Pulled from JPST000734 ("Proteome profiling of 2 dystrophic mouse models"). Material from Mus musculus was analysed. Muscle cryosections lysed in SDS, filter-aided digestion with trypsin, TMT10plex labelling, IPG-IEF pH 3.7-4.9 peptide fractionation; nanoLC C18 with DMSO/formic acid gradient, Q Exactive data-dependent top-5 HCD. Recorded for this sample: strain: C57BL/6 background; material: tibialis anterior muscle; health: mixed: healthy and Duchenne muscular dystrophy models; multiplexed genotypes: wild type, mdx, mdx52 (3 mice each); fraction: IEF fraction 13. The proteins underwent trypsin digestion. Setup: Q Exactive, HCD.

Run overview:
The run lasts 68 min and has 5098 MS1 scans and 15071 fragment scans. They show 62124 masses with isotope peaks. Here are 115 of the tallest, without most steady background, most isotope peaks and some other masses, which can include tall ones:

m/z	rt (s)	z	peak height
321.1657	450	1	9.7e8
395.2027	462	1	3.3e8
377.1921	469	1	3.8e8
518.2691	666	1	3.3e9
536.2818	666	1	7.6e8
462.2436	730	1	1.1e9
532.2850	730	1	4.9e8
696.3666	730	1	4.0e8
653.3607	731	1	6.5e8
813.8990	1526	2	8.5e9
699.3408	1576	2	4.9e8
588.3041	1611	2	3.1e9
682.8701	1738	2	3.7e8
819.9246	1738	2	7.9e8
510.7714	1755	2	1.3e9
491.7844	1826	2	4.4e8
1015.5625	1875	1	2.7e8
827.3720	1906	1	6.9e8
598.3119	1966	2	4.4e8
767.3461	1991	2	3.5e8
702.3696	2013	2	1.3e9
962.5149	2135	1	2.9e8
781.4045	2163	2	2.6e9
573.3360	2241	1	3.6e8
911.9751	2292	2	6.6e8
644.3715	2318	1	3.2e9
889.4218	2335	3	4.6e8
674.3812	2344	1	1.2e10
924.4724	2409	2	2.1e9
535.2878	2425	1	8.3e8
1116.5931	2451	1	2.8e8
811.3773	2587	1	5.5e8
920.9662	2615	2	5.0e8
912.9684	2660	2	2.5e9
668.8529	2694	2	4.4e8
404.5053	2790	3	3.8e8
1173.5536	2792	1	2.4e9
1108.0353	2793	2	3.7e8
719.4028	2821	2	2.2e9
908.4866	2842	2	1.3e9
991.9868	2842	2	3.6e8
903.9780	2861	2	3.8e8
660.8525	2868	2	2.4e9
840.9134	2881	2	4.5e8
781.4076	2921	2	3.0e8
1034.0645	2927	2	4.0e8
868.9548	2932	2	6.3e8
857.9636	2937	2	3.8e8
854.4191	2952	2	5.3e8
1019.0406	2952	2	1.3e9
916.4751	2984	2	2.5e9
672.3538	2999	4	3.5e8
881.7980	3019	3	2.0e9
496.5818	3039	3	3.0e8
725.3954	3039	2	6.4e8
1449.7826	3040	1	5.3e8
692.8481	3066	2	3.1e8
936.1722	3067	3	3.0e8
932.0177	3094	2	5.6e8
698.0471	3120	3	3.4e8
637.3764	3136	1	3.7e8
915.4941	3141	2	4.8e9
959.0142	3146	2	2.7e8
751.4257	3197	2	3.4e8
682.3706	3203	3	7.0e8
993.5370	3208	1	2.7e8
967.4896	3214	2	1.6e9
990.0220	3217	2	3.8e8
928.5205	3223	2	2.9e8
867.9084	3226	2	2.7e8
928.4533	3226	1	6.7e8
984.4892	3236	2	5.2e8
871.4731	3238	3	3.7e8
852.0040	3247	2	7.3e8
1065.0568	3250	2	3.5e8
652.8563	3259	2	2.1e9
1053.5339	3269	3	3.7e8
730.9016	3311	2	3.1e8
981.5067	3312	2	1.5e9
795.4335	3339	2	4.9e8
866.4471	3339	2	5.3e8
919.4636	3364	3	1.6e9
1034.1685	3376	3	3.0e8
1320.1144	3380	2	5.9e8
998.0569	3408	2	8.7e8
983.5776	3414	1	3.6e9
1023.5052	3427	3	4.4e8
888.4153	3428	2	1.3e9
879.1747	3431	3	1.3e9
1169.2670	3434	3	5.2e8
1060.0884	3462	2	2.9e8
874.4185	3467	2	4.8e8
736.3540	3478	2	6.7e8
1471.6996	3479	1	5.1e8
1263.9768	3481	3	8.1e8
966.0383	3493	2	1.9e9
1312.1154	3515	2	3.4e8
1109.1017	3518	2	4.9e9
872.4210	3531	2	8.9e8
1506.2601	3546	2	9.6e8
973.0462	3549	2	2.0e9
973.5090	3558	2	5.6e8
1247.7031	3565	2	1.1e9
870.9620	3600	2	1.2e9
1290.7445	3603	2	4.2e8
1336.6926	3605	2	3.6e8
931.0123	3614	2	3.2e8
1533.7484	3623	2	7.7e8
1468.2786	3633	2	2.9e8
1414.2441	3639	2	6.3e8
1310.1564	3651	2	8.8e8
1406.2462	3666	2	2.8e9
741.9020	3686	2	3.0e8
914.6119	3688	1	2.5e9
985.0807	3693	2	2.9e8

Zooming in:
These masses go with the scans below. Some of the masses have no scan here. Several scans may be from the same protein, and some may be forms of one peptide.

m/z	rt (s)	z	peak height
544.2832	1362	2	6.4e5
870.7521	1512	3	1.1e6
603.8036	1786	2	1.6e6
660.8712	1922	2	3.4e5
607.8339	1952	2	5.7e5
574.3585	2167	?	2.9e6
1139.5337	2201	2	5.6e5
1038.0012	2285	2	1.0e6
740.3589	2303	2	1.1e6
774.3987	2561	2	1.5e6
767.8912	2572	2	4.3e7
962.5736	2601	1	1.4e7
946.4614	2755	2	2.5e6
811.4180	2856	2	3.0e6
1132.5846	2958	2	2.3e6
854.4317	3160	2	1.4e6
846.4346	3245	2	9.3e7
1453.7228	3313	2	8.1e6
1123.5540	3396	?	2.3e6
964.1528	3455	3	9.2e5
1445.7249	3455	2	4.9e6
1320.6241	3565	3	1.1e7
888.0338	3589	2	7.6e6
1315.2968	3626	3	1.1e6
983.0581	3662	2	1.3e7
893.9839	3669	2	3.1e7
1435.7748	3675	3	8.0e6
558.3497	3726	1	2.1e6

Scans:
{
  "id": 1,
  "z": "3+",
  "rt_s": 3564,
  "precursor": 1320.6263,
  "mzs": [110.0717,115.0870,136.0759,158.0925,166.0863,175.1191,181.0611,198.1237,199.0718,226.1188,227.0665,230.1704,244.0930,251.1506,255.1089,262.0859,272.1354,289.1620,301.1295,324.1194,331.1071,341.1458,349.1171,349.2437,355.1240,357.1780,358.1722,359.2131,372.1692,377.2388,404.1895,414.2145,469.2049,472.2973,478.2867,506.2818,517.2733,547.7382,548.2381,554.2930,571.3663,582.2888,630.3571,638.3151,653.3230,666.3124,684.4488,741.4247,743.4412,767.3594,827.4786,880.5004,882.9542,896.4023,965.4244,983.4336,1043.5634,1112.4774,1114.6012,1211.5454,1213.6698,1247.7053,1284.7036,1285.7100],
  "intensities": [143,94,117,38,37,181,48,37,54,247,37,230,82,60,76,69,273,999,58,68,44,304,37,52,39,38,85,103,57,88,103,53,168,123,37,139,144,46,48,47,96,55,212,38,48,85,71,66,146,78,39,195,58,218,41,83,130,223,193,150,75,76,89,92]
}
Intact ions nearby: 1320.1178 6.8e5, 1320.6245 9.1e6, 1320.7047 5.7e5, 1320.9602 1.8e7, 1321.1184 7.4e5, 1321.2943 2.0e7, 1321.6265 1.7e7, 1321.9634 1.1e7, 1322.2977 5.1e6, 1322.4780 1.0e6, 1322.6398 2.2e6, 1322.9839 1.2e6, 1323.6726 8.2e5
Peak assignments: 289.1620 y2, 341.1458 internal DPQ, 272.1354 y2-17, 226.1188 internal PQ, 230.1704 cleaved tag, 1112.4774 b7, 896.4023 b5, 630.3571 y5, 880.5004 y7, 1114.6012 y9, 175.1191 y1, 469.2049 internal PQDQ, 1211.5454 b8, 743.4412 y6, 517.2733 y4, 110.0717 imm H, 506.2818 b2, 1043.5634 y8, 136.0759 imm Y, 404.1895 y3, 1285.7100 y11 M+1, 1284.7036 y11, 377.2388 b1, 666.3124 b3, 983.4336 b6, 244.0930 internal QD, 767.3594 b4, 1213.6698 y10, 262.0859 internal C(cam)T, 251.1506 internal HL, 301.1295 internal YH, 372.1692 internal AYH, 582.2888 internal PQDQL, 414.2145 internal YHL, 349.2437 a1, 653.3230 internal PQDQLA, 331.1071 internal M(ox)NS-18, 965.4244 b6-18, 158.0925 y1-17, 638.3151 a3, 357.1780 internal DQL, 478.2867 a2, 349.1171 internal M(ox)NS, 198.1237 internal PQ-28
Proposed peptides:
#1 (tmt)-FEC(cam)TESEVM(ox)NSLYSGDPQDQLAVAYHLIIDNR (confidence 99%)
Protein: 5'-AMP-activated protein kinase catalytic subunit alpha-2 (Prkaa2, Q8BRK8)

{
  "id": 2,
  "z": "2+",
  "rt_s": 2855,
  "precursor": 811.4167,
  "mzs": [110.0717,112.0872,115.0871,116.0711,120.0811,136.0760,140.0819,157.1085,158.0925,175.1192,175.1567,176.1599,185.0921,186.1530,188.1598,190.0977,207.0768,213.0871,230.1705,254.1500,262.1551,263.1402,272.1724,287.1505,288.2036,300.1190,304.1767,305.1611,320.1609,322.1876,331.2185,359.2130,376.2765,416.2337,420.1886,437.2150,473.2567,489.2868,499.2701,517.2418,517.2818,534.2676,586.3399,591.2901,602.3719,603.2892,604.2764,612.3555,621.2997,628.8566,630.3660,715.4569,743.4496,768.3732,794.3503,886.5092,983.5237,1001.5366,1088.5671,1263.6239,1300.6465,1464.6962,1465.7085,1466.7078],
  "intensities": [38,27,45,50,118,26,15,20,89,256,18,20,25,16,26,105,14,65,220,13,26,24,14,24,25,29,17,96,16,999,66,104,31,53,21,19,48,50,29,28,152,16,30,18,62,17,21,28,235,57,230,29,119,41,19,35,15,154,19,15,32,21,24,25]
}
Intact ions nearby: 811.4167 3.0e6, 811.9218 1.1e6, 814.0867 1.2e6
Peak assignments: 322.1876 y2, 175.1192 y1, 621.2997 y5, 630.3660 b4, 230.1705 cleaved tag, 1001.5366 b7, 517.2818 b3, 743.4496 b5, 120.0811 imm F, 359.2130 b1, 305.1611 y2-17, 158.0925 y1-17, 331.2185 a1, 213.0871 internal PD, 602.3719 a4, 416.2337 b2, 489.2868 a3, 886.5092 b6, 1300.6465 b10, 300.1190 internal DSP, 715.4569 a5, 499.2701 b3-18, 517.2418 y4-17, 612.3555 b4-18, 112.0872 imm R-17, 185.0921 internal SP, 420.1886 y3-17, 604.2764 y5-17, 157.1085 y1-18, 437.2150 y3, 1088.5671 b8, 603.2892 y5-18, 304.1767 y2-18, 534.2676 y4, 983.5237 b7-18, 1263.6239 y11
Proposed peptides:
#1 (tmt)-EGTLIE(me)DSPDFR (confidence 90%)
Protein: Myopalladin (Mypn, Q5DTJ9)

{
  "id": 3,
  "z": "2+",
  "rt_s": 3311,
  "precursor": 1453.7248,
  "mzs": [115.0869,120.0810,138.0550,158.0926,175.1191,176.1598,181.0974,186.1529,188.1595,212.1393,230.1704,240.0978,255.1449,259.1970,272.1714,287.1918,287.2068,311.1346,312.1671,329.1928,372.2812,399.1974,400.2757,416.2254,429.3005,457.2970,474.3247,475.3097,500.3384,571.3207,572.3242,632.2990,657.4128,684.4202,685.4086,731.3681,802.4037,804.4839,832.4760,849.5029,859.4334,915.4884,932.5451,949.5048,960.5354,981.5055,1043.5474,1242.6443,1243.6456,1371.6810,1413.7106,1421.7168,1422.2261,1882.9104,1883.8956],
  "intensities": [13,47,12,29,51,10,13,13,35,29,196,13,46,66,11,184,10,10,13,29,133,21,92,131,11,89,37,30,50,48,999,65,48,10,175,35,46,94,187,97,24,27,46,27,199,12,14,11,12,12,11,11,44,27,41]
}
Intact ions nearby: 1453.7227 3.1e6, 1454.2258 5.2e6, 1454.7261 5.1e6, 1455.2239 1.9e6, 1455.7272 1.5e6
Peak assignments: 572.3242 b4, 960.5354 b7, 230.1704 cleaved tag, 832.4760 b6, 287.1918 b1, 685.4086 b5, 372.2812 a2, 416.2254 y4, 804.4839 a6, 400.2757 b2, 457.2970 b3, 259.1970 a1, 632.2990 y6, 175.1191 y1, 657.4128 a5, 120.0810 imm F, 932.5451 a7, 255.1449 y2-17, 802.4037 y8, 731.3681 y7, 158.0926 y1-17, 329.1928 y3, 1882.9104 y18-64, 915.4884 y9, 399.1974 y4-17, 1043.5474 y10, 312.1671 y3-17, 1371.6810 y13, 1243.6456 y12 M+1, 1421.7168 precursor-64^2, 429.3005 a3, 1242.6443 y12, 272.1714 y2
Proposed peptides:
#1 (tmt)-GLGDIFQPM(ox)TTEEQAQLAVSESGPR (confidence 99%)
Protein: Perilipin-4 (Plin4, A0A571BEC9)

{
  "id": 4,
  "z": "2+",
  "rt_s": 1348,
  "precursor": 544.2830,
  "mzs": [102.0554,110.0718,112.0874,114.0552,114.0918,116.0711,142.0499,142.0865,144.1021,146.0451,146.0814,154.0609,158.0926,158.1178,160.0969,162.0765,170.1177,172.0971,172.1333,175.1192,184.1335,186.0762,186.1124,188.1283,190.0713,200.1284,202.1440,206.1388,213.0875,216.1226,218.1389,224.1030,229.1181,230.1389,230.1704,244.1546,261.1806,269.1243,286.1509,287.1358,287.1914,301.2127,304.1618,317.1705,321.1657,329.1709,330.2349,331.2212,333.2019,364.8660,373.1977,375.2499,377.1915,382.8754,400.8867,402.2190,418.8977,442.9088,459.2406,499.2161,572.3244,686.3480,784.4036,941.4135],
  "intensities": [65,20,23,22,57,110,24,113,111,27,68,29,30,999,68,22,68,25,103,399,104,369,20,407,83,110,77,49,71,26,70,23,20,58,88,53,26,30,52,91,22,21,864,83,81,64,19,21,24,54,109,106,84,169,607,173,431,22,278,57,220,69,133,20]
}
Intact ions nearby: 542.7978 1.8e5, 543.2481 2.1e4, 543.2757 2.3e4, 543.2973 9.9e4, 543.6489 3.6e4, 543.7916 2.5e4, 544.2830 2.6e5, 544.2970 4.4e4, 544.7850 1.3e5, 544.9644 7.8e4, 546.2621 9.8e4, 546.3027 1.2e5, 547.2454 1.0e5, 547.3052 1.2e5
Peak assignments: 304.1618 y2, 175.1192 y1, 459.2406 b3, 572.3244 b4, 402.2190 b2, 784.4036 b6, 287.1358 y2-17, 230.1704 cleaved tag, 686.3480 y6, 102.0554 imm E, 499.2161 y4-17, 286.1509 y2-18, 158.0926 y1-17, 112.0874 imm R-17, 287.1914 b1
Proposed peptides:
#1 (tmt)-GDGIPDER (confidence 99%)
Protein: Transient receptor potential cation channel subfamily V member 2 (Trpv2, Q9WTR1)

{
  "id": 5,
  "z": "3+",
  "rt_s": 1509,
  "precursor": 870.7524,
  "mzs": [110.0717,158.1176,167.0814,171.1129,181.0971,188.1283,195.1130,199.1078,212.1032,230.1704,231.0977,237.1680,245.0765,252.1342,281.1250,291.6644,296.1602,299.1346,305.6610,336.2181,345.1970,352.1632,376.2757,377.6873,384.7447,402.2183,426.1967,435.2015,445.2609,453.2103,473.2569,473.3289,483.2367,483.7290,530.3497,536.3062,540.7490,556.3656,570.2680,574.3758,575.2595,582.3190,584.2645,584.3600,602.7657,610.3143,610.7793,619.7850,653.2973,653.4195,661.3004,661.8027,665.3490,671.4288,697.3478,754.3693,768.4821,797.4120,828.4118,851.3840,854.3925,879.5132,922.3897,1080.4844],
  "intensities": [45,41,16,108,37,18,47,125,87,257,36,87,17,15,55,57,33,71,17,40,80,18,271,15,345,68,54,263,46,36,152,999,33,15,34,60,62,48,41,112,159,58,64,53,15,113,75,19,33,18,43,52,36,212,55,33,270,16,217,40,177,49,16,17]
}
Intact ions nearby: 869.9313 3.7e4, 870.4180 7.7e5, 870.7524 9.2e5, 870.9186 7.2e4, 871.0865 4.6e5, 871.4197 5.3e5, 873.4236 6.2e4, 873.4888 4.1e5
Peak assignments: 473.3289 y2, 384.7447 y5^2, 376.2757 y1, 768.4821 y5, 435.2015 b7^2, 230.1704 cleaved tag, 671.4288 y4, 575.2595 b10-18^2, 473.2569 b3, 199.1078 internal PT, 610.3143 b4, 574.3758 y3, 171.1129 internal PT-28, 212.1032 internal PN, 237.1680 y2^2, 345.1970 b1, 610.7793 b11-18^2, 299.1346 internal PNS, 402.2183 b2, 584.2645 b10^2, 540.7490 b9^2, 582.3190 a4, 281.1250 internal PNS-18, 697.3478 b5, 426.1967 b7-18^2, 661.8027 b12-18^2 M+1, 879.5132 y6-18, 556.3656 y3-18, 195.1130 internal PP, 445.2609 a3, 110.0717 imm H, 661.3004 b12-18^2, 851.3840 b7-18, 336.2181 y4^2, 181.0971 internal PT-18, 231.0977 internal TE, 296.1602 internal PPT, 754.3693 b6, 619.7850 b11^2, 653.4195 y4-18, 305.6610 b4^2, 1080.4844 b9, 245.0765 internal ED, 377.6873 b6^2, 483.7290 b8^2
Proposed peptides:
#1 (tmt)-DGAHSGDPNSATEEDEPPTPK(tmt) at M+1 (confidence 99%)
Protein: TBC1 domain family member 9B (Tbc1d9b, Q5SVR0)

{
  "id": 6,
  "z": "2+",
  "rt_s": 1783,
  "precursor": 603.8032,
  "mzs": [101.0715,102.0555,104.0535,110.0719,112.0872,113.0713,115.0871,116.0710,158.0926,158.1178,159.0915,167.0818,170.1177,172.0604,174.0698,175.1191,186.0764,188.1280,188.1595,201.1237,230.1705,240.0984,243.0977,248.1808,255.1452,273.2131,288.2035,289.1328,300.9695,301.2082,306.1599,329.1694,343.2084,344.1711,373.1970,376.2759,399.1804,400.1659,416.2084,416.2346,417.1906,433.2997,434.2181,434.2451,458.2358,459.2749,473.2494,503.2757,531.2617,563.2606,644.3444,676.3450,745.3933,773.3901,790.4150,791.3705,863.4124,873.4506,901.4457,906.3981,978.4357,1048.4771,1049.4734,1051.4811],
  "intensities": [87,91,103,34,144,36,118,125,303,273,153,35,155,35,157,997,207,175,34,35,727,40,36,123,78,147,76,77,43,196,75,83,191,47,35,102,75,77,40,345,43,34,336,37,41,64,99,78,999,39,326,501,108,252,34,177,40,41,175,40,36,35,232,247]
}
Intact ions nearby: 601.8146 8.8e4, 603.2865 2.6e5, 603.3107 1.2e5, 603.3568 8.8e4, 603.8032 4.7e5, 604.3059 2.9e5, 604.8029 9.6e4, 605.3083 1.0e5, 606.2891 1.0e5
Peak assignments: 531.2617 b3, 175.1191 y1, 230.1705 cleaved tag, 676.3450 y5, 416.2346 b2, 434.2181 y3, 644.3444 b4, 158.0926 y1-17, 773.3901 b5, 301.2082 b1, 791.3705 y6, 901.4457 b6, 273.2131 a1, 112.0872 imm R-17, 745.3933 a5, 104.0535 imm M, 102.0555 imm E, 101.0715 imm Q, 289.1328 y2-17, 306.1599 y2, 417.1906 y3-17, 873.4506 a6, 416.2084 y3-18, 906.3981 y7, 563.2606 y4
Proposed peptides:
#1 (tmt)-ADDIEQMR (confidence 99%)
Protein: TBC1 domain family member 9B (Tbc1d9b, Q5SVR0)

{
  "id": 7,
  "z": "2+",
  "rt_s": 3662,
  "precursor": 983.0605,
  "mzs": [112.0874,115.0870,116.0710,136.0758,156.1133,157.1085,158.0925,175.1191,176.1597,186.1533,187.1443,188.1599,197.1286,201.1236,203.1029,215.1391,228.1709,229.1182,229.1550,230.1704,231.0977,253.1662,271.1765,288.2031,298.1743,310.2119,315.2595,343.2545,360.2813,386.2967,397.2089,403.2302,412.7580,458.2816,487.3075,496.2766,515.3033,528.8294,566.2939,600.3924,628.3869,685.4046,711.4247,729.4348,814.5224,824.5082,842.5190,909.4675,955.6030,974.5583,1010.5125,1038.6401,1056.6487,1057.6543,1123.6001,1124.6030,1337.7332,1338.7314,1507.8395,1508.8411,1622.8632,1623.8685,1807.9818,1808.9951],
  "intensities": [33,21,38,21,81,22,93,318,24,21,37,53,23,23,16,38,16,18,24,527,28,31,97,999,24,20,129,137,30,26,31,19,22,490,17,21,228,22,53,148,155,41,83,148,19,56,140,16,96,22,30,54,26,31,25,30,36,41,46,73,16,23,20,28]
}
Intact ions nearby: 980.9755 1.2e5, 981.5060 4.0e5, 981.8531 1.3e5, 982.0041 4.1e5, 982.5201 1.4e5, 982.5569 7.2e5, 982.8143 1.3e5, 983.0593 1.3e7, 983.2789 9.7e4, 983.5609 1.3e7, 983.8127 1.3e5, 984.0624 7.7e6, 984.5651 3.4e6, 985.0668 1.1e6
Peak assignments: 288.2031 y2, 230.1704 cleaved tag, 458.2816 b2, 175.1191 y1, 515.3033 b3, 628.3869 b4, 729.4348 b5, 600.3924 a4, 842.5190 b6, 343.2545 b1, 315.2595 a1, 271.1765 y2-17, 955.6030 b7, 158.0925 y1-17, 711.4247 b5-18, 1508.8411 y13 M+1, 824.5082 b6-18, 1038.6401 b8-18, 566.2939 y4, 1507.8395 y13, 1338.7314 y11 M+1, 215.1391 internal IT, 187.1443 internal IT-28, 1337.7332 y11, 112.0874 imm R-17, 1057.6543 b8 M+1, 1010.5125 y8, 1124.6030 y9 M+1, 231.0977 internal TE, 1056.6487 b8, 1123.6001 y9, 201.1236 internal DL-28, 1623.8685 y14 M+1, 197.1286 internal IT-18, 157.1085 y1-18, 136.0758 imm Y, 403.2302 y3, 814.5224 a6, 229.1182 internal DL, 487.3075 a3, 1622.8632 y14, 203.1029 internal TE-28, 909.4675 y7
Proposed peptides:
#1 (tmt)-LDGITLLTLTEYDLR (confidence 99%)
Protein: Sphingomyelin synthase-related protein 1 (Samd8, Q9DA37)

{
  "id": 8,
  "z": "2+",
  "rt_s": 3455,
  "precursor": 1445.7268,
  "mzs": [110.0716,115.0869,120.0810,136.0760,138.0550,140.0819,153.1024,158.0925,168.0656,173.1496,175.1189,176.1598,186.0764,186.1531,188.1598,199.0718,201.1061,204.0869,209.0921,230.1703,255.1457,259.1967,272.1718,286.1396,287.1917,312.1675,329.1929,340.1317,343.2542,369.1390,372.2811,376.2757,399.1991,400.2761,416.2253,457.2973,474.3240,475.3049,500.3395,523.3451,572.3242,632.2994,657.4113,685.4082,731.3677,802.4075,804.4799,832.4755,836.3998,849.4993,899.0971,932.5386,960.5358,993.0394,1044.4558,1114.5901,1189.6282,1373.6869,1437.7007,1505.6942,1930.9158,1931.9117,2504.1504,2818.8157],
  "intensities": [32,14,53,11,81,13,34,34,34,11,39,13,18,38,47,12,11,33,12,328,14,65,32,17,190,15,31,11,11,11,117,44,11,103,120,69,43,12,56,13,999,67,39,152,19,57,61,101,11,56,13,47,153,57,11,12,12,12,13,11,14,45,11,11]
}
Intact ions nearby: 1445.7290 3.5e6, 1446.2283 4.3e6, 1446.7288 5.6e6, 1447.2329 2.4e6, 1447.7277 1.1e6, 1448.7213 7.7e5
Compared with scan 3, the neutral mass is about 16.00 Da lighter. Shared peaks include scan 3's b7, y1, y2, y3, y4, y6, y7 and y8.
Peak assignments: 572.3242 b4, 230.1703 cleaved tag, 287.1917 b1, 960.5358 b7, 685.4082 b5, 416.2253 y4, 372.2811 a2, 400.2761 b2, 832.4755 b6, 457.2973 b3, 632.2994 y6, 259.1967 a1, 804.4799 a6, 802.4075 y8, 120.0810 imm F, 932.5386 a7, 175.1189 y1, 657.4113 a5, 158.0925 y1-17, 272.1718 y2, 329.1929 y3, 731.3677 y7, 286.1396 internal LGD, 312.1675 y3-17, 1930.9158 y18, 255.1457 y2-17, 1373.6869 b11-17, 1114.5901 y11, 399.1991 y4-17
Proposed peptides:
#1 (tmt)-GLGDIFQPMTTEEQAQLAVSESGPR (confidence 99%)
Protein: Perilipin-4 (Plin4, A0A571BEC9)

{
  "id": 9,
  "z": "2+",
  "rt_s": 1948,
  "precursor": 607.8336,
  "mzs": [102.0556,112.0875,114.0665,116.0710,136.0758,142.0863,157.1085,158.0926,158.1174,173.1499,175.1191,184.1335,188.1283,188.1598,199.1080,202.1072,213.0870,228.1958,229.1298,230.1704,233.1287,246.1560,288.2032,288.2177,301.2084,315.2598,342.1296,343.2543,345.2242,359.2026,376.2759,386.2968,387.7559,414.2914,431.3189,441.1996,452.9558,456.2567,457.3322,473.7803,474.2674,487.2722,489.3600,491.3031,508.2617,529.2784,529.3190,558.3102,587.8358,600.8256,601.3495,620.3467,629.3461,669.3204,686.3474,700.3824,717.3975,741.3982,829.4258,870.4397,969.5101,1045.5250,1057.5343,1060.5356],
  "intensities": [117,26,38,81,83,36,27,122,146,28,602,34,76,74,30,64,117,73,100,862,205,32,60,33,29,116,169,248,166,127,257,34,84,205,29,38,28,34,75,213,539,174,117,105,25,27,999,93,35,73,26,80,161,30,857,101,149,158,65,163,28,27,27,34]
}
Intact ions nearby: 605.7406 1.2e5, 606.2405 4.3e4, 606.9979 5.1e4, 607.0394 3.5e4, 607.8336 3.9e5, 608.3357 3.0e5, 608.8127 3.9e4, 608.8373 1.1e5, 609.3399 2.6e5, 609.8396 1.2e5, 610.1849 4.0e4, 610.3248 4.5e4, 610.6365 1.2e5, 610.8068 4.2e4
Peak assignments: 529.3190 b3, 230.1704 cleaved tag, 686.3474 y6, 175.1191 y1, 474.2674 y4, 343.2543 b1, 414.2914 b2, 342.1296 internal PDE, 345.2242 y3, 870.4397 b6, 741.3982 b5, 158.0926 y1-17, 213.0870 internal DP, 102.0556 imm E, 315.2598 a1, 229.1298 y2-17, 441.1996 internal PDEV, 386.2968 a2, 456.2567 y4-18, 246.1560 y2, 669.3204 y6-17, 969.5101 b7, 157.1085 y1-18, 112.0875 imm R-17
Proposed peptides:
#1 (tmt)-LADPDEVAR (confidence 99%)
Protein: Protein C-ets-2 (Ets2, P15037)

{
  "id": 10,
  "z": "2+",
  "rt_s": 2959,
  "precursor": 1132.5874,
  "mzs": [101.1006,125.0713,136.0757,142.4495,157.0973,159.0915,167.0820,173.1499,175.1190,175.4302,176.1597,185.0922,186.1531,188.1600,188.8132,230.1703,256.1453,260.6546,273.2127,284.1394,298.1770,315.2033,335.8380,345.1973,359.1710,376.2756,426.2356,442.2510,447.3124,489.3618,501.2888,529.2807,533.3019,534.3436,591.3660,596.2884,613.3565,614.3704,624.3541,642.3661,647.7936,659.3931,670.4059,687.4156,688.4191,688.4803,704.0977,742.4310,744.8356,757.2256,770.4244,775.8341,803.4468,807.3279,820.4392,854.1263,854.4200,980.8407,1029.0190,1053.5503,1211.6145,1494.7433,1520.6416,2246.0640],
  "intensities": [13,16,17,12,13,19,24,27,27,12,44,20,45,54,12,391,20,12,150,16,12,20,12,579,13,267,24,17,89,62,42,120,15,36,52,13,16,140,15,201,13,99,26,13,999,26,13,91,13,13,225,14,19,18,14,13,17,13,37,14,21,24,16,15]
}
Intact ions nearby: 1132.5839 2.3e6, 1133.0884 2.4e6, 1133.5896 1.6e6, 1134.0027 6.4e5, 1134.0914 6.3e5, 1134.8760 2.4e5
Peak assignments: 688.4191 y5, 345.1973 b1, 230.1703 cleaved tag, 376.2756 y1, 770.4244 b5, 642.3661 b4, 614.3704 a4, 529.2807 b3, 742.4310 a5, 447.3124 y2, 591.3660 y4, 501.2888 a3, 534.3436 y3, 670.4059 y5-18, 1494.7433 y12, 167.0820 internal PS-18, 426.2356 internal PSLQ, 1211.6145 b9, 256.1453 internal PW-28, 185.0922 internal PS, 803.4468 y6, 159.0915 imm W, 136.0757 imm Y, 442.2510 b2, 284.1394 internal PW, 624.3541 b4-18, 1053.5503 b7, 157.0973 internal PS-28, 298.1770 internal PSL
Proposed peptides:
#1 (tmt)-DPSLQPWSASYDPGSAK(tmt) (confidence 99%)
Protein: Carbonic anhydrase 3 (Ca3, P16015)

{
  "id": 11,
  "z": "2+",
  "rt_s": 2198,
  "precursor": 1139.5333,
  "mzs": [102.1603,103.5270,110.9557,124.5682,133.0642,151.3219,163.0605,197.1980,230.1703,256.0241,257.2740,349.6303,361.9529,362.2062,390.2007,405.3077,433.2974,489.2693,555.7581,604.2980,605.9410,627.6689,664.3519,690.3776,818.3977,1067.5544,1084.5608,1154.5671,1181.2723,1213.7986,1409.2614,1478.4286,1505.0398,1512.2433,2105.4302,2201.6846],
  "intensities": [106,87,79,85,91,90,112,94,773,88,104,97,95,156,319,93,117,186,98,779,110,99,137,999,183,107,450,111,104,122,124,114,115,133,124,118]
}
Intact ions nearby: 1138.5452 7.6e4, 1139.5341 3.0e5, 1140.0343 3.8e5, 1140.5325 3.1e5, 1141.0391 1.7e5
Peak assignments: 690.3776 y4, 604.2980 b3, 230.1703 cleaved tag, 1084.5608 y8, 390.2007 b1, 489.2693 b2, 818.3977 b5, 362.2062 a1, 433.2974 y2, 1154.5671 y9-17, 1067.5544 y8-17
Proposed peptides:
#1 (tmt)-C(cam)VDVDEC(cam)SPPAEPC(cam)GK(tmt) (confidence 90%)
Protein: Fibulin-1 (Fbln1, Q08879)

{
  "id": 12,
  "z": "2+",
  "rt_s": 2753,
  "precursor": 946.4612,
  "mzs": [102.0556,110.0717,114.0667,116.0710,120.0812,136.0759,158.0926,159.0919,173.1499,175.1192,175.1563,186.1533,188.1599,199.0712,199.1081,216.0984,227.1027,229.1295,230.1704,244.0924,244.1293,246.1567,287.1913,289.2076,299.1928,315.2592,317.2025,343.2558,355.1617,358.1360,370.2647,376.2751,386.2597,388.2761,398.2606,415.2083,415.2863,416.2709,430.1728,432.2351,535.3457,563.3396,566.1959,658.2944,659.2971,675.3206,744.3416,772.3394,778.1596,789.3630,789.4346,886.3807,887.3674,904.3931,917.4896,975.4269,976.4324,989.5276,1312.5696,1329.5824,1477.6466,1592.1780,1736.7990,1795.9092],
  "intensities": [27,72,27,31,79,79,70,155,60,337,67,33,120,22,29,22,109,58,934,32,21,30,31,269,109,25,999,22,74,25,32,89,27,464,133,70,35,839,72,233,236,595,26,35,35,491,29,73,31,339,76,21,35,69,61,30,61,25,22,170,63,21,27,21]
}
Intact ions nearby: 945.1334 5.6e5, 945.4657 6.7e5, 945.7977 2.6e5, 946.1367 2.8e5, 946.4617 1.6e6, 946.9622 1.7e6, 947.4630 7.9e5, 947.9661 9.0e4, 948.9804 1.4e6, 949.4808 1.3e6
Peak assignments: 317.2025 b1, 230.1704 cleaved tag, 416.2709 b2, 563.3396 b3, 675.3206 y5, 388.2761 a2, 789.3630 y6, 175.1192 y1, 289.2076 a1, 535.3457 a3, 432.2351 y3, 1329.5824 y11, 159.0919 imm W, 398.2606 b2-18, 227.1027 internal PE, 120.0812 imm F, 789.4346 b5, 355.1617 internal PEQ, 772.3394 y6-17, 430.1728 internal NEW, 415.2083 y3-17, 158.0926 y1-17, 904.3931 y7, 917.4896 b6, 229.1295 y2-17, 887.3674 y7-17, 658.2944 y5-17, 244.0924 internal NE, 246.1567 y2, 975.4269 y8, 199.1081 internal PE-28, 102.0556 imm E, 358.1360 internal NNE, 216.0984 internal NE-28, 886.3807 y7-18
Proposed peptides:
#1 (tmt)-SVFPEQAN(deam)NNEWAR (confidence 90%)
#2 (tmt)-SVFPEQANN(deam)NEWAR (confidence 5%)
Too few site-determining ions to place the modification firmly.
Protein: 26S proteasome non-ATPase regulatory subunit 3 (Psmd3, P14685)

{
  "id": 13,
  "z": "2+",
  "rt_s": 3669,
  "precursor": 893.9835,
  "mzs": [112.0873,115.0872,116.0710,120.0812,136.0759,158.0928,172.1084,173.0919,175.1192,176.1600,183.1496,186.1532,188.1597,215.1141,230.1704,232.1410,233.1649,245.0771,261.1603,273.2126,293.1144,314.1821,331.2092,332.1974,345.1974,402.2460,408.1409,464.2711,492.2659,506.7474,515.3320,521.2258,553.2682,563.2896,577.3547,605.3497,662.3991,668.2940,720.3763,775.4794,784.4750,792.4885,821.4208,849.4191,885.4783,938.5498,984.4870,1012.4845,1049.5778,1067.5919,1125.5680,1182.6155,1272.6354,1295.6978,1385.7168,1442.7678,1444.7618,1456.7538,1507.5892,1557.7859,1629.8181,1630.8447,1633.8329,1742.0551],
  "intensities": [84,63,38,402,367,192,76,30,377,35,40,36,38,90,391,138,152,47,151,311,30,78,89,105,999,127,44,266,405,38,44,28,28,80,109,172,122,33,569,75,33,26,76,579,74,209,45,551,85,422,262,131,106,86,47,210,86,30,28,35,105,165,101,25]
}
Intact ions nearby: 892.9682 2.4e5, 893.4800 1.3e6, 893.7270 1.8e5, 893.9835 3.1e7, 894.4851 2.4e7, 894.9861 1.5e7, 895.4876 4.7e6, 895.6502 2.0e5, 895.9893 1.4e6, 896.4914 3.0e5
Peak assignments: 345.1974 b1, 849.4191 b5, 720.3763 b4, 1012.4845 b6, 1067.5919 y9, 492.2659 b2, 120.0812 imm F, 230.1704 cleaved tag, 175.1192 y1, 136.0759 imm Y, 464.2711 a2, 1125.5680 b7, 1442.7678 y12, 938.5498 y8, 158.0928 y1-17, 605.3497 b3, 233.1649 internal FL-28, 261.1603 internal FL, 232.1410 y2, 1182.6155 y10, 402.2460 y4, 662.3991 y6, 577.3547 a3, 1272.6354 b8, 332.1974 internal FLA, 215.1141 y2-17, 331.2092 y3, 1295.6978 y11, 1049.5778 y9-18, 112.0873 imm R-17, 314.1821 y3-17, 821.4208 a5, 775.4794 y7, 245.0771 internal DE, 1385.7168 b9, 984.4870 a6, 515.3320 y5, 408.1409 internal DEY, 293.1144 internal EY, 1456.7538 b10, 553.2682 internal EYIF, 521.2258 internal LDEY
Proposed peptides:
#1 (tmt)-DFLDEYIFLAVGR (confidence 99%)
Protein: ATP-dependent RNA helicase DDX3Y (Ddx3y, Q62095) (or a close relative)

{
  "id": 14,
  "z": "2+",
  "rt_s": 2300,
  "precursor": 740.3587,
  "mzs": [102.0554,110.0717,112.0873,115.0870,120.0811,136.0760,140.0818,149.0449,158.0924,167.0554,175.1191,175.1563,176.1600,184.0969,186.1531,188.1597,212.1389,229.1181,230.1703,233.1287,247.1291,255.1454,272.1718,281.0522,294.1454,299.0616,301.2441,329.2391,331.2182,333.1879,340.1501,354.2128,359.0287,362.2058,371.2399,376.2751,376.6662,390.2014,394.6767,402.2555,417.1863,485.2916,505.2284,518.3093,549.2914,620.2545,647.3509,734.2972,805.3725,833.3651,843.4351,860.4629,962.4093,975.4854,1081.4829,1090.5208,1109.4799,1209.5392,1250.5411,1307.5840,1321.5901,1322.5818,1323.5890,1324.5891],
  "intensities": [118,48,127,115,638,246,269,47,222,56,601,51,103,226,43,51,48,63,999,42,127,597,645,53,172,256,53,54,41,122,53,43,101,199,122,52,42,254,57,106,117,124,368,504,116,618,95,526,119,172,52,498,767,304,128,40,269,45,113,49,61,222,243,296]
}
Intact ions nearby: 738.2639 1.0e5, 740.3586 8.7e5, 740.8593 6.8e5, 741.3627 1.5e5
Peak assignments: 230.1703 cleaved tag, 962.4093 b6, 272.1718 y2, 120.0811 imm F, 620.2545 b3, 175.1191 y1, 255.1454 y2-17, 734.2972 b4, 518.3093 y4, 860.4629 y7, 505.2284 b2, 975.4854 y8, 1109.4799 b7, 390.2014 b1, 158.0924 y1-17, 362.2058 a1, 833.3651 b5, 1081.4829 a7, 112.0873 imm R-17, 371.2399 y3, 805.3725 a5, 102.0554 imm E, 647.3509 y5, 229.1181 internal VE, 843.4351 y7-17, 354.2128 y3-17, 1090.5208 y9
Proposed peptides:
#1 (tmt)-C(cam)DDNVEFVPR (confidence 99%)
Protein: Ephrin type-B receptor 1 (Ephb1, Q8CBF3) (or a close relative)

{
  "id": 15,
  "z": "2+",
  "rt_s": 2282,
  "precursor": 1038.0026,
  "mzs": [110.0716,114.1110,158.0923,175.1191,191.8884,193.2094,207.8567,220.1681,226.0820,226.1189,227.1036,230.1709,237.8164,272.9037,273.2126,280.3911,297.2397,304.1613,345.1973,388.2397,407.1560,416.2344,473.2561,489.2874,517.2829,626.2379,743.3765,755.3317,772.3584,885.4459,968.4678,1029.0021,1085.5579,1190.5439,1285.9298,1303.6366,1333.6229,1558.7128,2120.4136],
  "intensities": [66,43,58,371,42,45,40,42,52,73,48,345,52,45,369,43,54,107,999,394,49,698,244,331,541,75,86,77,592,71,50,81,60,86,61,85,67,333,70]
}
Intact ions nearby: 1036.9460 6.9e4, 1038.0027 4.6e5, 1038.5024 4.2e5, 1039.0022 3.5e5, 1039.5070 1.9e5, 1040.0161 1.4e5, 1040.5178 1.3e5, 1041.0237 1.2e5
Peak assignments: 345.1973 b1, 416.2344 b2, 772.3584 y6, 517.2829 b3, 388.2397 a2, 175.1191 y1, 230.1709 cleaved tag, 1558.7128 y13, 489.2874 a3, 304.1613 y2, 743.3765 b5, 1303.6366 b10, 1029.0021 precursor-18^2, 755.3317 y6-17, 226.1189 internal PQ, 885.4459 y7, 1085.5579 y9, 158.0923 y1-17, 227.1036 internal PE
Proposed peptides:
#1 (tmt)-DATPESC(cam)SLLPQNEER (confidence 99%)
Protein: Nuclear autoantigen Sp-100 (Sp100, O35892)

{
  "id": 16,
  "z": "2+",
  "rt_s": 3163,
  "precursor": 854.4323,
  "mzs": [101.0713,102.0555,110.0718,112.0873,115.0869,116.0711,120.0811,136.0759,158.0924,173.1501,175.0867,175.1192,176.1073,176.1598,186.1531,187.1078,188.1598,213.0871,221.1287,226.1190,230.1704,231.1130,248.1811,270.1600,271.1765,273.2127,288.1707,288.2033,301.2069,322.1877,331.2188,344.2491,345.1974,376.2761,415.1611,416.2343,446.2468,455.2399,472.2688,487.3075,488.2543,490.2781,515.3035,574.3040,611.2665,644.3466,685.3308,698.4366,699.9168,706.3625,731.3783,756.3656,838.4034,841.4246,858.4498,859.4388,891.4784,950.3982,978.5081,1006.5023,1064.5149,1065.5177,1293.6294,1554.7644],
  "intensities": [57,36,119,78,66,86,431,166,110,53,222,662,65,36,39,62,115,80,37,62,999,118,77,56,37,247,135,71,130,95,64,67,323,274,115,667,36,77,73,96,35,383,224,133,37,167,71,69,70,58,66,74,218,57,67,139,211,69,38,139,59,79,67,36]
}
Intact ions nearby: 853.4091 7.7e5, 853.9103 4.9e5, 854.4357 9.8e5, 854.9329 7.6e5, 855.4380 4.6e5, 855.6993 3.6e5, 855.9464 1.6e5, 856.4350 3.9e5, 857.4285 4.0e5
Peak assignments: 230.1704 cleaved tag, 416.2343 b2, 175.1192 y1, 120.0811 imm F, 490.2781 y3, 273.2127 a1, 515.3035 b3, 644.3466 b4, 1006.5023 b7, 859.4388 b6, 301.2069 b1, 415.1611 internal PDW(ox), 158.0924 y1-17, 487.3075 a3, 213.0871 internal PD, 1065.5177 y8 M+1, 112.0873 imm R-17, 472.2688 y3-18, 288.2033 y2, 685.3308 y5-17, 731.3783 b5, 1064.5149 y8, 841.4246 b6-18, 101.0713 imm Q, 978.5081 a7, 271.1765 y2-17, 102.0555 imm E
Proposed peptides:
#1 (tmt)-ADVESQFPDW(ox)IR (confidence 90%)
Protein: SUN domain-containing protein 2 (Sun2, Q8BJS4)

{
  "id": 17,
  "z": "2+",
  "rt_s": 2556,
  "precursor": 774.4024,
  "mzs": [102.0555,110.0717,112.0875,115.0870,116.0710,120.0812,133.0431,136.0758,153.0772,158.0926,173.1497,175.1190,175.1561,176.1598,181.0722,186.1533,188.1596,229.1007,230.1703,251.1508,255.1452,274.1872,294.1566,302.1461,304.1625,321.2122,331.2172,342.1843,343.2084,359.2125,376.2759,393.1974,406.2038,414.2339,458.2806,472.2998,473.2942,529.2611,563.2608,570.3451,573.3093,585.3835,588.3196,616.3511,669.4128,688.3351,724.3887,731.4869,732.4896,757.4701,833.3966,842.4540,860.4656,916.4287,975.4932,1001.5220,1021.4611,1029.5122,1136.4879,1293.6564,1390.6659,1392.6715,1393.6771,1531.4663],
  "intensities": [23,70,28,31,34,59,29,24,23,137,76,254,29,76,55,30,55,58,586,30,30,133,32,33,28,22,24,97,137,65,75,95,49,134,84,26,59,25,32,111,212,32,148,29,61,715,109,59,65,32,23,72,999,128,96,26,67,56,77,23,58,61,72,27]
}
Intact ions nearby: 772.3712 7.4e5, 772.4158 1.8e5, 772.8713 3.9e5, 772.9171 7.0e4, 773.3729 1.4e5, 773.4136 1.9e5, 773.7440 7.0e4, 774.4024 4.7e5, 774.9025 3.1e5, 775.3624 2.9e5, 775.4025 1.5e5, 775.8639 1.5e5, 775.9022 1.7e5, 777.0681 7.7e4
Peak assignments: 860.4656 y8, 688.3351 b3, 230.1703 cleaved tag, 175.1190 y1, 573.3093 b2, 158.0926 y1-17, 916.4287 b5, 342.1843 internal PML, 975.4932 y9, 458.2806 b1, 842.4540 y8-18, 229.1007 internal PM, 1029.5122 b6, 406.2038 y4, 302.1461 y3-17, 112.0875 imm R-17, 1001.5220 a6
Proposed peptides:
#1 (tmt)-K(succ)DDPMLLSSGR (confidence 90%)
Protein: Protein-L-isoaspartate(D-aspartate) O-methyltransferase (Pcmt1, P23506)

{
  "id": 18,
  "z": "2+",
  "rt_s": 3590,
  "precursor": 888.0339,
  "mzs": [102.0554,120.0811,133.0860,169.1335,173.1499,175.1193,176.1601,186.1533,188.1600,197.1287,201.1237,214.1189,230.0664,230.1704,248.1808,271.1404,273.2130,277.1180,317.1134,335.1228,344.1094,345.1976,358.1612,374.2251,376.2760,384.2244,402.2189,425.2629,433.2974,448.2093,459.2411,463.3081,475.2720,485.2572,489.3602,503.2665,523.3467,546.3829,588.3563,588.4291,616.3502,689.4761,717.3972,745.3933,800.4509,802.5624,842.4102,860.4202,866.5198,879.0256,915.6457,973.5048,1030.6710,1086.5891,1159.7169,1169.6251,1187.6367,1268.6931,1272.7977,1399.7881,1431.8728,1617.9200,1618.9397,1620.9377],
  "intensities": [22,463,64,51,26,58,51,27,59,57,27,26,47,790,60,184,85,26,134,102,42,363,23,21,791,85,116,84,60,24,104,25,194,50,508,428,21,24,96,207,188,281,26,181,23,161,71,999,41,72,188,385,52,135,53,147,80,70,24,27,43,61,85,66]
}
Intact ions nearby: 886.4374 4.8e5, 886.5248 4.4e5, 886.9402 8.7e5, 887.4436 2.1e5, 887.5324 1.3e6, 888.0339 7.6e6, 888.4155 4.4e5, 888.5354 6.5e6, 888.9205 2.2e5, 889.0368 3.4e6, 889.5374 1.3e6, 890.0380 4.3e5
Peak assignments: 860.4202 b6, 376.2760 y1, 230.1704 cleaved tag, 489.3602 y2, 503.2665 b3, 973.5048 b7, 345.1976 b1, 689.4761 y4, 588.4291 y3, 475.2720 a3, 616.3502 b4, 915.6457 y6, 745.3933 b5, 802.5624 y5, 1169.6251 b9-18, 1086.5891 b8, 402.2189 b2, 588.3563 a4, 1187.6367 b9, 879.0256 precursor-18^2, 842.4102 b6-18, 1268.6931 b10-18, 1159.7169 y8, 1030.6710 y7, 485.2572 b3-18, 201.1237 internal TV, 1399.7881 b11, 717.3972 a5, 1272.7977 y9, 358.1612 internal IED, 102.0554 imm E, 374.2251 a2
Proposed peptides:
#1 (tmt)-DGTIEDIITVLK(tmt) (confidence 99%)
Protein: Formin-like protein 3 (Fmnl3, Q6ZPF4)

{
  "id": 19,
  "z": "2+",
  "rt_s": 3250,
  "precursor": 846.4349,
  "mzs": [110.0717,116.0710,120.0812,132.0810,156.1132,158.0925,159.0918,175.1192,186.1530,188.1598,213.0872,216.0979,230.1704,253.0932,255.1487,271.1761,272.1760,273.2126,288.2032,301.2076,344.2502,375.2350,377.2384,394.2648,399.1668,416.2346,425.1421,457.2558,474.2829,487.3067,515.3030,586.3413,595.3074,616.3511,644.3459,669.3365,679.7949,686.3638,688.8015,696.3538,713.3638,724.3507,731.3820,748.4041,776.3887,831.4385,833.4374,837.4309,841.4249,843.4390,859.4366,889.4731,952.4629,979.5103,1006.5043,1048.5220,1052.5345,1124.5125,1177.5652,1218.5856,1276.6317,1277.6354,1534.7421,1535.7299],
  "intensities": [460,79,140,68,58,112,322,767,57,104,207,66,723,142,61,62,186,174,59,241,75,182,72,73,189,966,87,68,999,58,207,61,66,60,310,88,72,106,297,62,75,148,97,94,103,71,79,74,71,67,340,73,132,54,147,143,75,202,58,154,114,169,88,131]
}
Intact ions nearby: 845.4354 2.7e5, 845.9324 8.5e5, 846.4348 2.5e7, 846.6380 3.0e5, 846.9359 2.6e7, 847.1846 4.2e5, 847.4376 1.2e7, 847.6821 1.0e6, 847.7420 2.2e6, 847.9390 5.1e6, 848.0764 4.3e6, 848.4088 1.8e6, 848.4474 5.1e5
Relative to scan 16, the neutral mass is about 15.99 Da lighter. The peaks in common include scan 16's b2, b3, b4, b5, b6, b7, y1 and y2. Shifted by that mass: that scan's y3 to 474.2829, y8 to 1048.5220.
Peak assignments: 474.2829 y3, 416.2346 b2, 175.1192 y1, 230.1704 cleaved tag, 859.4366 b6, 159.0918 imm W, 644.3459 b4, 301.2076 b1, 515.3030 b3, 213.0872 internal PD, 399.1668 internal PDW, 273.2126 a1, 1277.6354 y10 M+1, 1218.5856 b9, 1006.5043 b7, 1048.5220 y8, 120.0812 imm F, 1276.6317 y10, 158.0925 y1-17, 686.3638 y5, 731.3820 b5, 669.3365 y5-17, 833.4374 y6, 713.3638 b5-18, 837.4309 precursor-18^2, 831.4385 a6, 841.4249 b6-18, 457.2558 y3-17, 216.0979 internal SQ, 271.1761 y2-17, 616.3511 a4, 288.2032 y2, 1177.5652 y9, 487.3067 a3
Proposed peptides:
#1 (tmt)-ADVESQFPDWIR (confidence 99%)
Protein: SUN domain-containing protein 2 (Sun2, Q8BJS4)

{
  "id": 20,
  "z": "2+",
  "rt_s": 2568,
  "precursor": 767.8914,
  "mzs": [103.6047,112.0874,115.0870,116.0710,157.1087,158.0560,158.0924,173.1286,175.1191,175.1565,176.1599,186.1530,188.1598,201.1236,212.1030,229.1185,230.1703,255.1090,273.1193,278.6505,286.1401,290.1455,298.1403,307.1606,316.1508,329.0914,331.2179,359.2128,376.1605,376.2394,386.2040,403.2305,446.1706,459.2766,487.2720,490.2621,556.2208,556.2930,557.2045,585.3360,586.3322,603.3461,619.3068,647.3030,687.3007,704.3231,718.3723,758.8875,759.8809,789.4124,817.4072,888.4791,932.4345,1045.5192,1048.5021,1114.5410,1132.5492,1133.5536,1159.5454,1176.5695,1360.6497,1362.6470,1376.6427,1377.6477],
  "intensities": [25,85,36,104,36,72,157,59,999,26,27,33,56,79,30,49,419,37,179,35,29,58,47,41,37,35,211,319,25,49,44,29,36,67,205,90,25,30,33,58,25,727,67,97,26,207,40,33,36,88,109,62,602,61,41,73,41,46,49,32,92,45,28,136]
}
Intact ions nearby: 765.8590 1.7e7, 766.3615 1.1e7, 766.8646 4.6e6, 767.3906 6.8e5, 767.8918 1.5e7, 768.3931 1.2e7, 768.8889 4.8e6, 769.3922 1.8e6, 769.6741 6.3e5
Peak assignments: 175.1191 y1, 603.3461 y5, 932.4345 b6, 230.1703 cleaved tag, 359.2128 b1, 331.2179 a1, 704.3231 b4, 487.2720 b2, 273.1193 y2-17, 158.0924 y1-17, 817.4072 b5, 647.3030 b3, 1360.6497 b10, 490.2621 y4, 789.4124 a5, 112.0874 imm R-17, 201.1236 internal LS, 1114.5410 b8-18, 459.2766 a2, 619.3068 a3, 888.4791 y8, 1045.5192 b7, 173.1286 internal LS-28, 585.3360 y5-18, 290.1455 y2, 1159.5454 y10-17, 229.1185 internal LD, 298.1403 internal DLS-18, 1133.5536 b8 M+1, 386.2040 y3-17, 1132.5492 b8, 1048.5021 y9, 718.3723 y6, 316.1508 internal DLS, 446.1706 internal C(cam)GLD, 157.1087 y1-18, 758.8875 precursor-18^2, 1176.5695 y10, 403.2305 y3, 286.1401 internal GLD, 687.3007 b4-17
Proposed peptides:
#1 (tmt)-EQC(cam)GLDLSIDR (confidence 99%)
Protein: Ubiquitin carboxyl-terminal hydrolase 47 (Usp47, Q8BY87)

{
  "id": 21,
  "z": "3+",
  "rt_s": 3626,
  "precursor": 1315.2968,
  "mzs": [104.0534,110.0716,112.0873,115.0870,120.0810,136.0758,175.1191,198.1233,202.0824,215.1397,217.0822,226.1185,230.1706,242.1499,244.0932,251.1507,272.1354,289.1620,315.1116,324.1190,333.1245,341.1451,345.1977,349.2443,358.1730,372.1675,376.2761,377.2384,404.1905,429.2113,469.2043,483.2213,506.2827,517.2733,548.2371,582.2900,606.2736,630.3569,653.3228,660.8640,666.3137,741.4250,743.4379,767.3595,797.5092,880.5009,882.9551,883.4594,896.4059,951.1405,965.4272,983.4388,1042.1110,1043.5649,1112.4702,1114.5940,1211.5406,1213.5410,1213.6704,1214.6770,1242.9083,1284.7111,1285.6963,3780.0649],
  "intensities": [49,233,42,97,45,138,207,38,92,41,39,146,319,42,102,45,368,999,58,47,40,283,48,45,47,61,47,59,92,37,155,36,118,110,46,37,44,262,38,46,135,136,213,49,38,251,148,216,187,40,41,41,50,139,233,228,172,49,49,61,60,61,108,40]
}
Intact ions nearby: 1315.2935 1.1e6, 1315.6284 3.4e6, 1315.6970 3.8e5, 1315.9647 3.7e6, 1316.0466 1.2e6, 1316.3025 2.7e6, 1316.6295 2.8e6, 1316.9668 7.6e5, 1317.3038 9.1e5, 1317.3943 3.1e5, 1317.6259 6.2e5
Relative to scan 1, the neutral mass is about 15.99 Da lighter. The peaks in common include that scan's y4, y5, y6, y7, y8, y9, y10 and y11.
Peak assignments: 289.1620 y2, 272.1354 y2-17, 230.1706 cleaved tag, 341.1451 internal DPQ, 630.3569 y5, 880.5009 y7, 110.0716 imm H, 1112.4702 b7, 1114.5940 y9, 743.4379 y6, 175.1191 y1, 896.4059 b5, 1211.5406 b8, 469.2043 internal PQDQ, 226.1185 internal PQ, 1043.5649 y8, 136.0758 imm Y, 666.3137 b3, 506.2827 b2, 517.2733 y4, 244.0932 internal QD, 202.0824 internal NS, 404.1905 y3, 1214.6770 y10 M+1, 372.1675 internal AYH, 1284.7111 y11, 377.2384 b1, 315.1116 internal MNS-18, 1213.6704 y10, 767.3595 b4, 104.0534 imm M, 120.0810 imm F, 349.2443 a1, 251.1507 internal HL, 242.1499 internal QL, 112.0873 imm R-17, 983.4388 b6, 965.4272 b6-18, 333.1245 internal MNS, 217.0822 internal ES, 653.3228 internal PQDQLA, 198.1233 internal PQ-28, 582.2900 internal PQDQL
Proposed peptides:
#1 (tmt)-FEC(cam)TESEVMNSLYSGDPQDQLAVAYHLIIDNR (confidence 99%)
Protein: 5'-AMP-activated protein kinase catalytic subunit alpha-2 (Prkaa2, Q8BRK8)

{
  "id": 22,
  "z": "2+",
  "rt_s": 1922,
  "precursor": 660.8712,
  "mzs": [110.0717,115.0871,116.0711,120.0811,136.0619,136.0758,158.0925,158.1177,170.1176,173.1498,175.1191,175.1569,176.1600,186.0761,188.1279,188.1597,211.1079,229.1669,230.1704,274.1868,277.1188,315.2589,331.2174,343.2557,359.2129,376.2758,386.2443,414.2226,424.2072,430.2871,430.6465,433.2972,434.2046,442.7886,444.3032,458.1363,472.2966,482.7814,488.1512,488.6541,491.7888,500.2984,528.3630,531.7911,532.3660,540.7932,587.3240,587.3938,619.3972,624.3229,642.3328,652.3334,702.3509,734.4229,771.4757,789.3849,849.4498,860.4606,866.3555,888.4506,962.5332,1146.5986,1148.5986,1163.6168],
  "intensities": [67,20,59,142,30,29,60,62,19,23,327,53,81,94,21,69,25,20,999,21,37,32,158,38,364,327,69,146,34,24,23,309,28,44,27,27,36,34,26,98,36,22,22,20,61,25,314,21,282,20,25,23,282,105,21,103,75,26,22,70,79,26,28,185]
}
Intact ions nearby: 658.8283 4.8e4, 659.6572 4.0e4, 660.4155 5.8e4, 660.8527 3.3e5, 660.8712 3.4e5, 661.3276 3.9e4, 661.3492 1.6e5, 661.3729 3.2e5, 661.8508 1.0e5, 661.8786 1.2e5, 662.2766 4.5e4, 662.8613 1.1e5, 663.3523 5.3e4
Peak assignments: 230.1704 cleaved tag, 359.2129 b1, 376.2758 y1, 587.3240 b3, 433.2972 y2, 619.3972 y4, 702.3509 b4, 331.2174 a1, 734.4229 y5, 789.3849 b5, 962.5332 y7, 849.4498 y6, 888.4506 b6, 532.3660 y3, 472.2966 b2, 444.3032 a2, 860.4606 a6
Proposed peptides:
#1 (tmt)-EIDDSVGK(tmt) (confidence 90%)
Protein: N-acetylgalactosamine-6-sulfatase (Galns, Q571E4)

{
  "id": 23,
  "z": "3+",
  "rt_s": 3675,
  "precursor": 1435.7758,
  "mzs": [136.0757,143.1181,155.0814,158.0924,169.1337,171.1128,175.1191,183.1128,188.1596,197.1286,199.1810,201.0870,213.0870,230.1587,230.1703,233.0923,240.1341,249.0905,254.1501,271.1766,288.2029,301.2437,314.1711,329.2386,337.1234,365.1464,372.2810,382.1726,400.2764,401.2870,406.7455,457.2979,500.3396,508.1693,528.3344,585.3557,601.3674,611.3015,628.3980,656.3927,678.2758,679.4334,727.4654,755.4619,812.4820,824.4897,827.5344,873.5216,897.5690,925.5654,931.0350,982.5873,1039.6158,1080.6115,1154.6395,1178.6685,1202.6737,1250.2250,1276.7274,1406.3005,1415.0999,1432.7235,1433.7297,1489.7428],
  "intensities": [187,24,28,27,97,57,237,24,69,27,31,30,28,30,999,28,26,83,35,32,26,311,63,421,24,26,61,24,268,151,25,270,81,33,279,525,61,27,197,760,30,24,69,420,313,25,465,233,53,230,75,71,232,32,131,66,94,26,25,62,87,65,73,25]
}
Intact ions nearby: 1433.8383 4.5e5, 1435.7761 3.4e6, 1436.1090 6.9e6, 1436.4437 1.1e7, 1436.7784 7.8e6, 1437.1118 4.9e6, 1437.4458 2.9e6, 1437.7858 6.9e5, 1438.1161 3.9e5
Peak assignments: 230.1703 cleaved tag, 656.3927 b6, 585.3557 b5, 827.5344 y7, 329.2386 b1, 755.4619 b7, 812.4820 b8, 301.2437 a1, 528.3344 b4, 457.2979 b3, 400.2764 b2, 175.1191 y1, 873.5216 y13^2, 1039.6158 b11, 925.5654 b9, 628.3980 a6, 136.0757 imm Y, 401.2870 y3, 1154.6395 b12, 169.1337 internal PV-28, 1202.6737 y10, 249.0905 internal TM(ox), 500.3396 a4, 931.0350 y14^2, 1433.7297 b14 M+1, 982.5873 b10, 727.4654 a7, 1178.6685 y19^2, 1432.7235 b14, 314.1711 internal IAE, 601.3674 y5, 372.2810 a2, 171.1128 internal AV, 897.5690 a9, 254.1501 internal PVG, 271.1766 y2-17, 1080.6115 y17^2, 201.0870 internal AE, 213.0870 internal PD, 611.3015 internal PVGLED, 158.0924 y1-17, 197.1286 internal PV, 288.2029 y2, 1489.7428 b15, 143.1181 internal AV-28
Proposed peptides:
#1 (tmt)-VAGAGAVGLGGDYDGVTM(ox)LPVGLEDVSK(tmt)YPDLIAELLR (confidence 99%)
Protein: Dipeptidase 1 (Dpep1, P31428)

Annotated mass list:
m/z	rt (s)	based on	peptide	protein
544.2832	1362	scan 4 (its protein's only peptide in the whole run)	(tmt)-GDGIPDER	Trpv2 (rests on one peptide)
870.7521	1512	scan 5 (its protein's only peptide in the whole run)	(tmt)-DGAHSGDPNSATEEDEPPTPK(tmt) at M+1	Tbc1d9b (rests on one peptide)
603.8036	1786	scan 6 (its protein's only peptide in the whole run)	(tmt)-ADDIEQMR	Tbc1d9b (rests on one peptide)
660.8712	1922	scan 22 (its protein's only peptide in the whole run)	(tmt)-EIDDSVGK(tmt)	Galns (rests on one peptide)
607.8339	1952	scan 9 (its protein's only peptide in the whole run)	(tmt)-LADPDEVAR	Ets2 (rests on one peptide)
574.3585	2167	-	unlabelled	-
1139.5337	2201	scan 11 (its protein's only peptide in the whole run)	(tmt)-C(cam)VDVDEC(cam)SPPAEPC(cam)GK(tmt)	Fbln1 (rests on one peptide)
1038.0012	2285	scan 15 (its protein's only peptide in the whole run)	(tmt)-DATPESC(cam)SLLPQNEER	Sp100 (rests on one peptide)
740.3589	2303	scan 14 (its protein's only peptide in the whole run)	(tmt)-C(cam)DDNVEFVPR	Ephb1 (or a close relative) (rests on one peptide)
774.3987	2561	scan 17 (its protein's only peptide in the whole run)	(tmt)-K(succ)DDPMLLSSGR	Pcmt1 (rests on one peptide)
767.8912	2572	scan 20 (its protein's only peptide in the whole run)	(tmt)-EQC(cam)GLDLSIDR	Usp47 (rests on one peptide)
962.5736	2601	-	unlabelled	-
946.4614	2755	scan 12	(tmt)-SVFPEQAN(deam)NNEWAR (site uncertain)	Psmd3
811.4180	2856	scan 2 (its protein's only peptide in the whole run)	(tmt)-EGTLIE(me)DSPDFR	Mypn (rests on one peptide)
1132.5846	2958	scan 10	(tmt)-DPSLQPWSASYDPGSAK(tmt)	Ca3
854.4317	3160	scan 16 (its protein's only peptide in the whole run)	(tmt)-ADVESQFPDW(ox)IR	Sun2 (rests on one peptide)
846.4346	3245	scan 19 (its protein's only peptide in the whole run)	(tmt)-ADVESQFPDWIR	Sun2 (rests on one peptide)
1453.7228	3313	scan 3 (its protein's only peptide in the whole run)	(tmt)-GLGDIFQPM(ox)TTEEQAQLAVSESGPR	Plin4 (rests on one peptide)
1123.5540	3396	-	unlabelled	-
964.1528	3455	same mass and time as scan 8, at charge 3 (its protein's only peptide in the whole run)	(tmt)-GLGDIFQPMTTEEQAQLAVSESGPR	Plin4 (rests on one peptide)
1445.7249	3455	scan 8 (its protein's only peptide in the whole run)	(tmt)-GLGDIFQPMTTEEQAQLAVSESGPR	Plin4 (rests on one peptide)
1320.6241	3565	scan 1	(tmt)-FEC(cam)TESEVM(ox)NSLYSGDPQDQLAVAYHLIIDNR	Prkaa2
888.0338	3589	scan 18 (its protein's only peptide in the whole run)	(tmt)-DGTIEDIITVLK(tmt)	Fmnl3 (rests on one peptide)
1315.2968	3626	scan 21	(tmt)-FEC(cam)TESEVMNSLYSGDPQDQLAVAYHLIIDNR	Prkaa2
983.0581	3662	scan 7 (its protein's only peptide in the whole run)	(tmt)-LDGITLLTLTEYDLR	Samd8 (rests on one peptide)
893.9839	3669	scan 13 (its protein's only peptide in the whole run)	(tmt)-DFLDEYIFLAVGR	Ddx3y (or a close relative) (rests on one peptide)
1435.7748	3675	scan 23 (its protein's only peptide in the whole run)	(tmt)-VAGAGAVGLGGDYDGVTM(ox)LPVGLEDVSK(tmt)YPDLIAELLR	Dpep1 (rests on one peptide)
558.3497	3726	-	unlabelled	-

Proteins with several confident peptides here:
- Scans 5 and 6: 2 peptides of TBC1 domain family member 9B (Tbc1d9b, Q5SVR0). These scans cover residues 780-787 and 1081-1101 of its 1263 residues.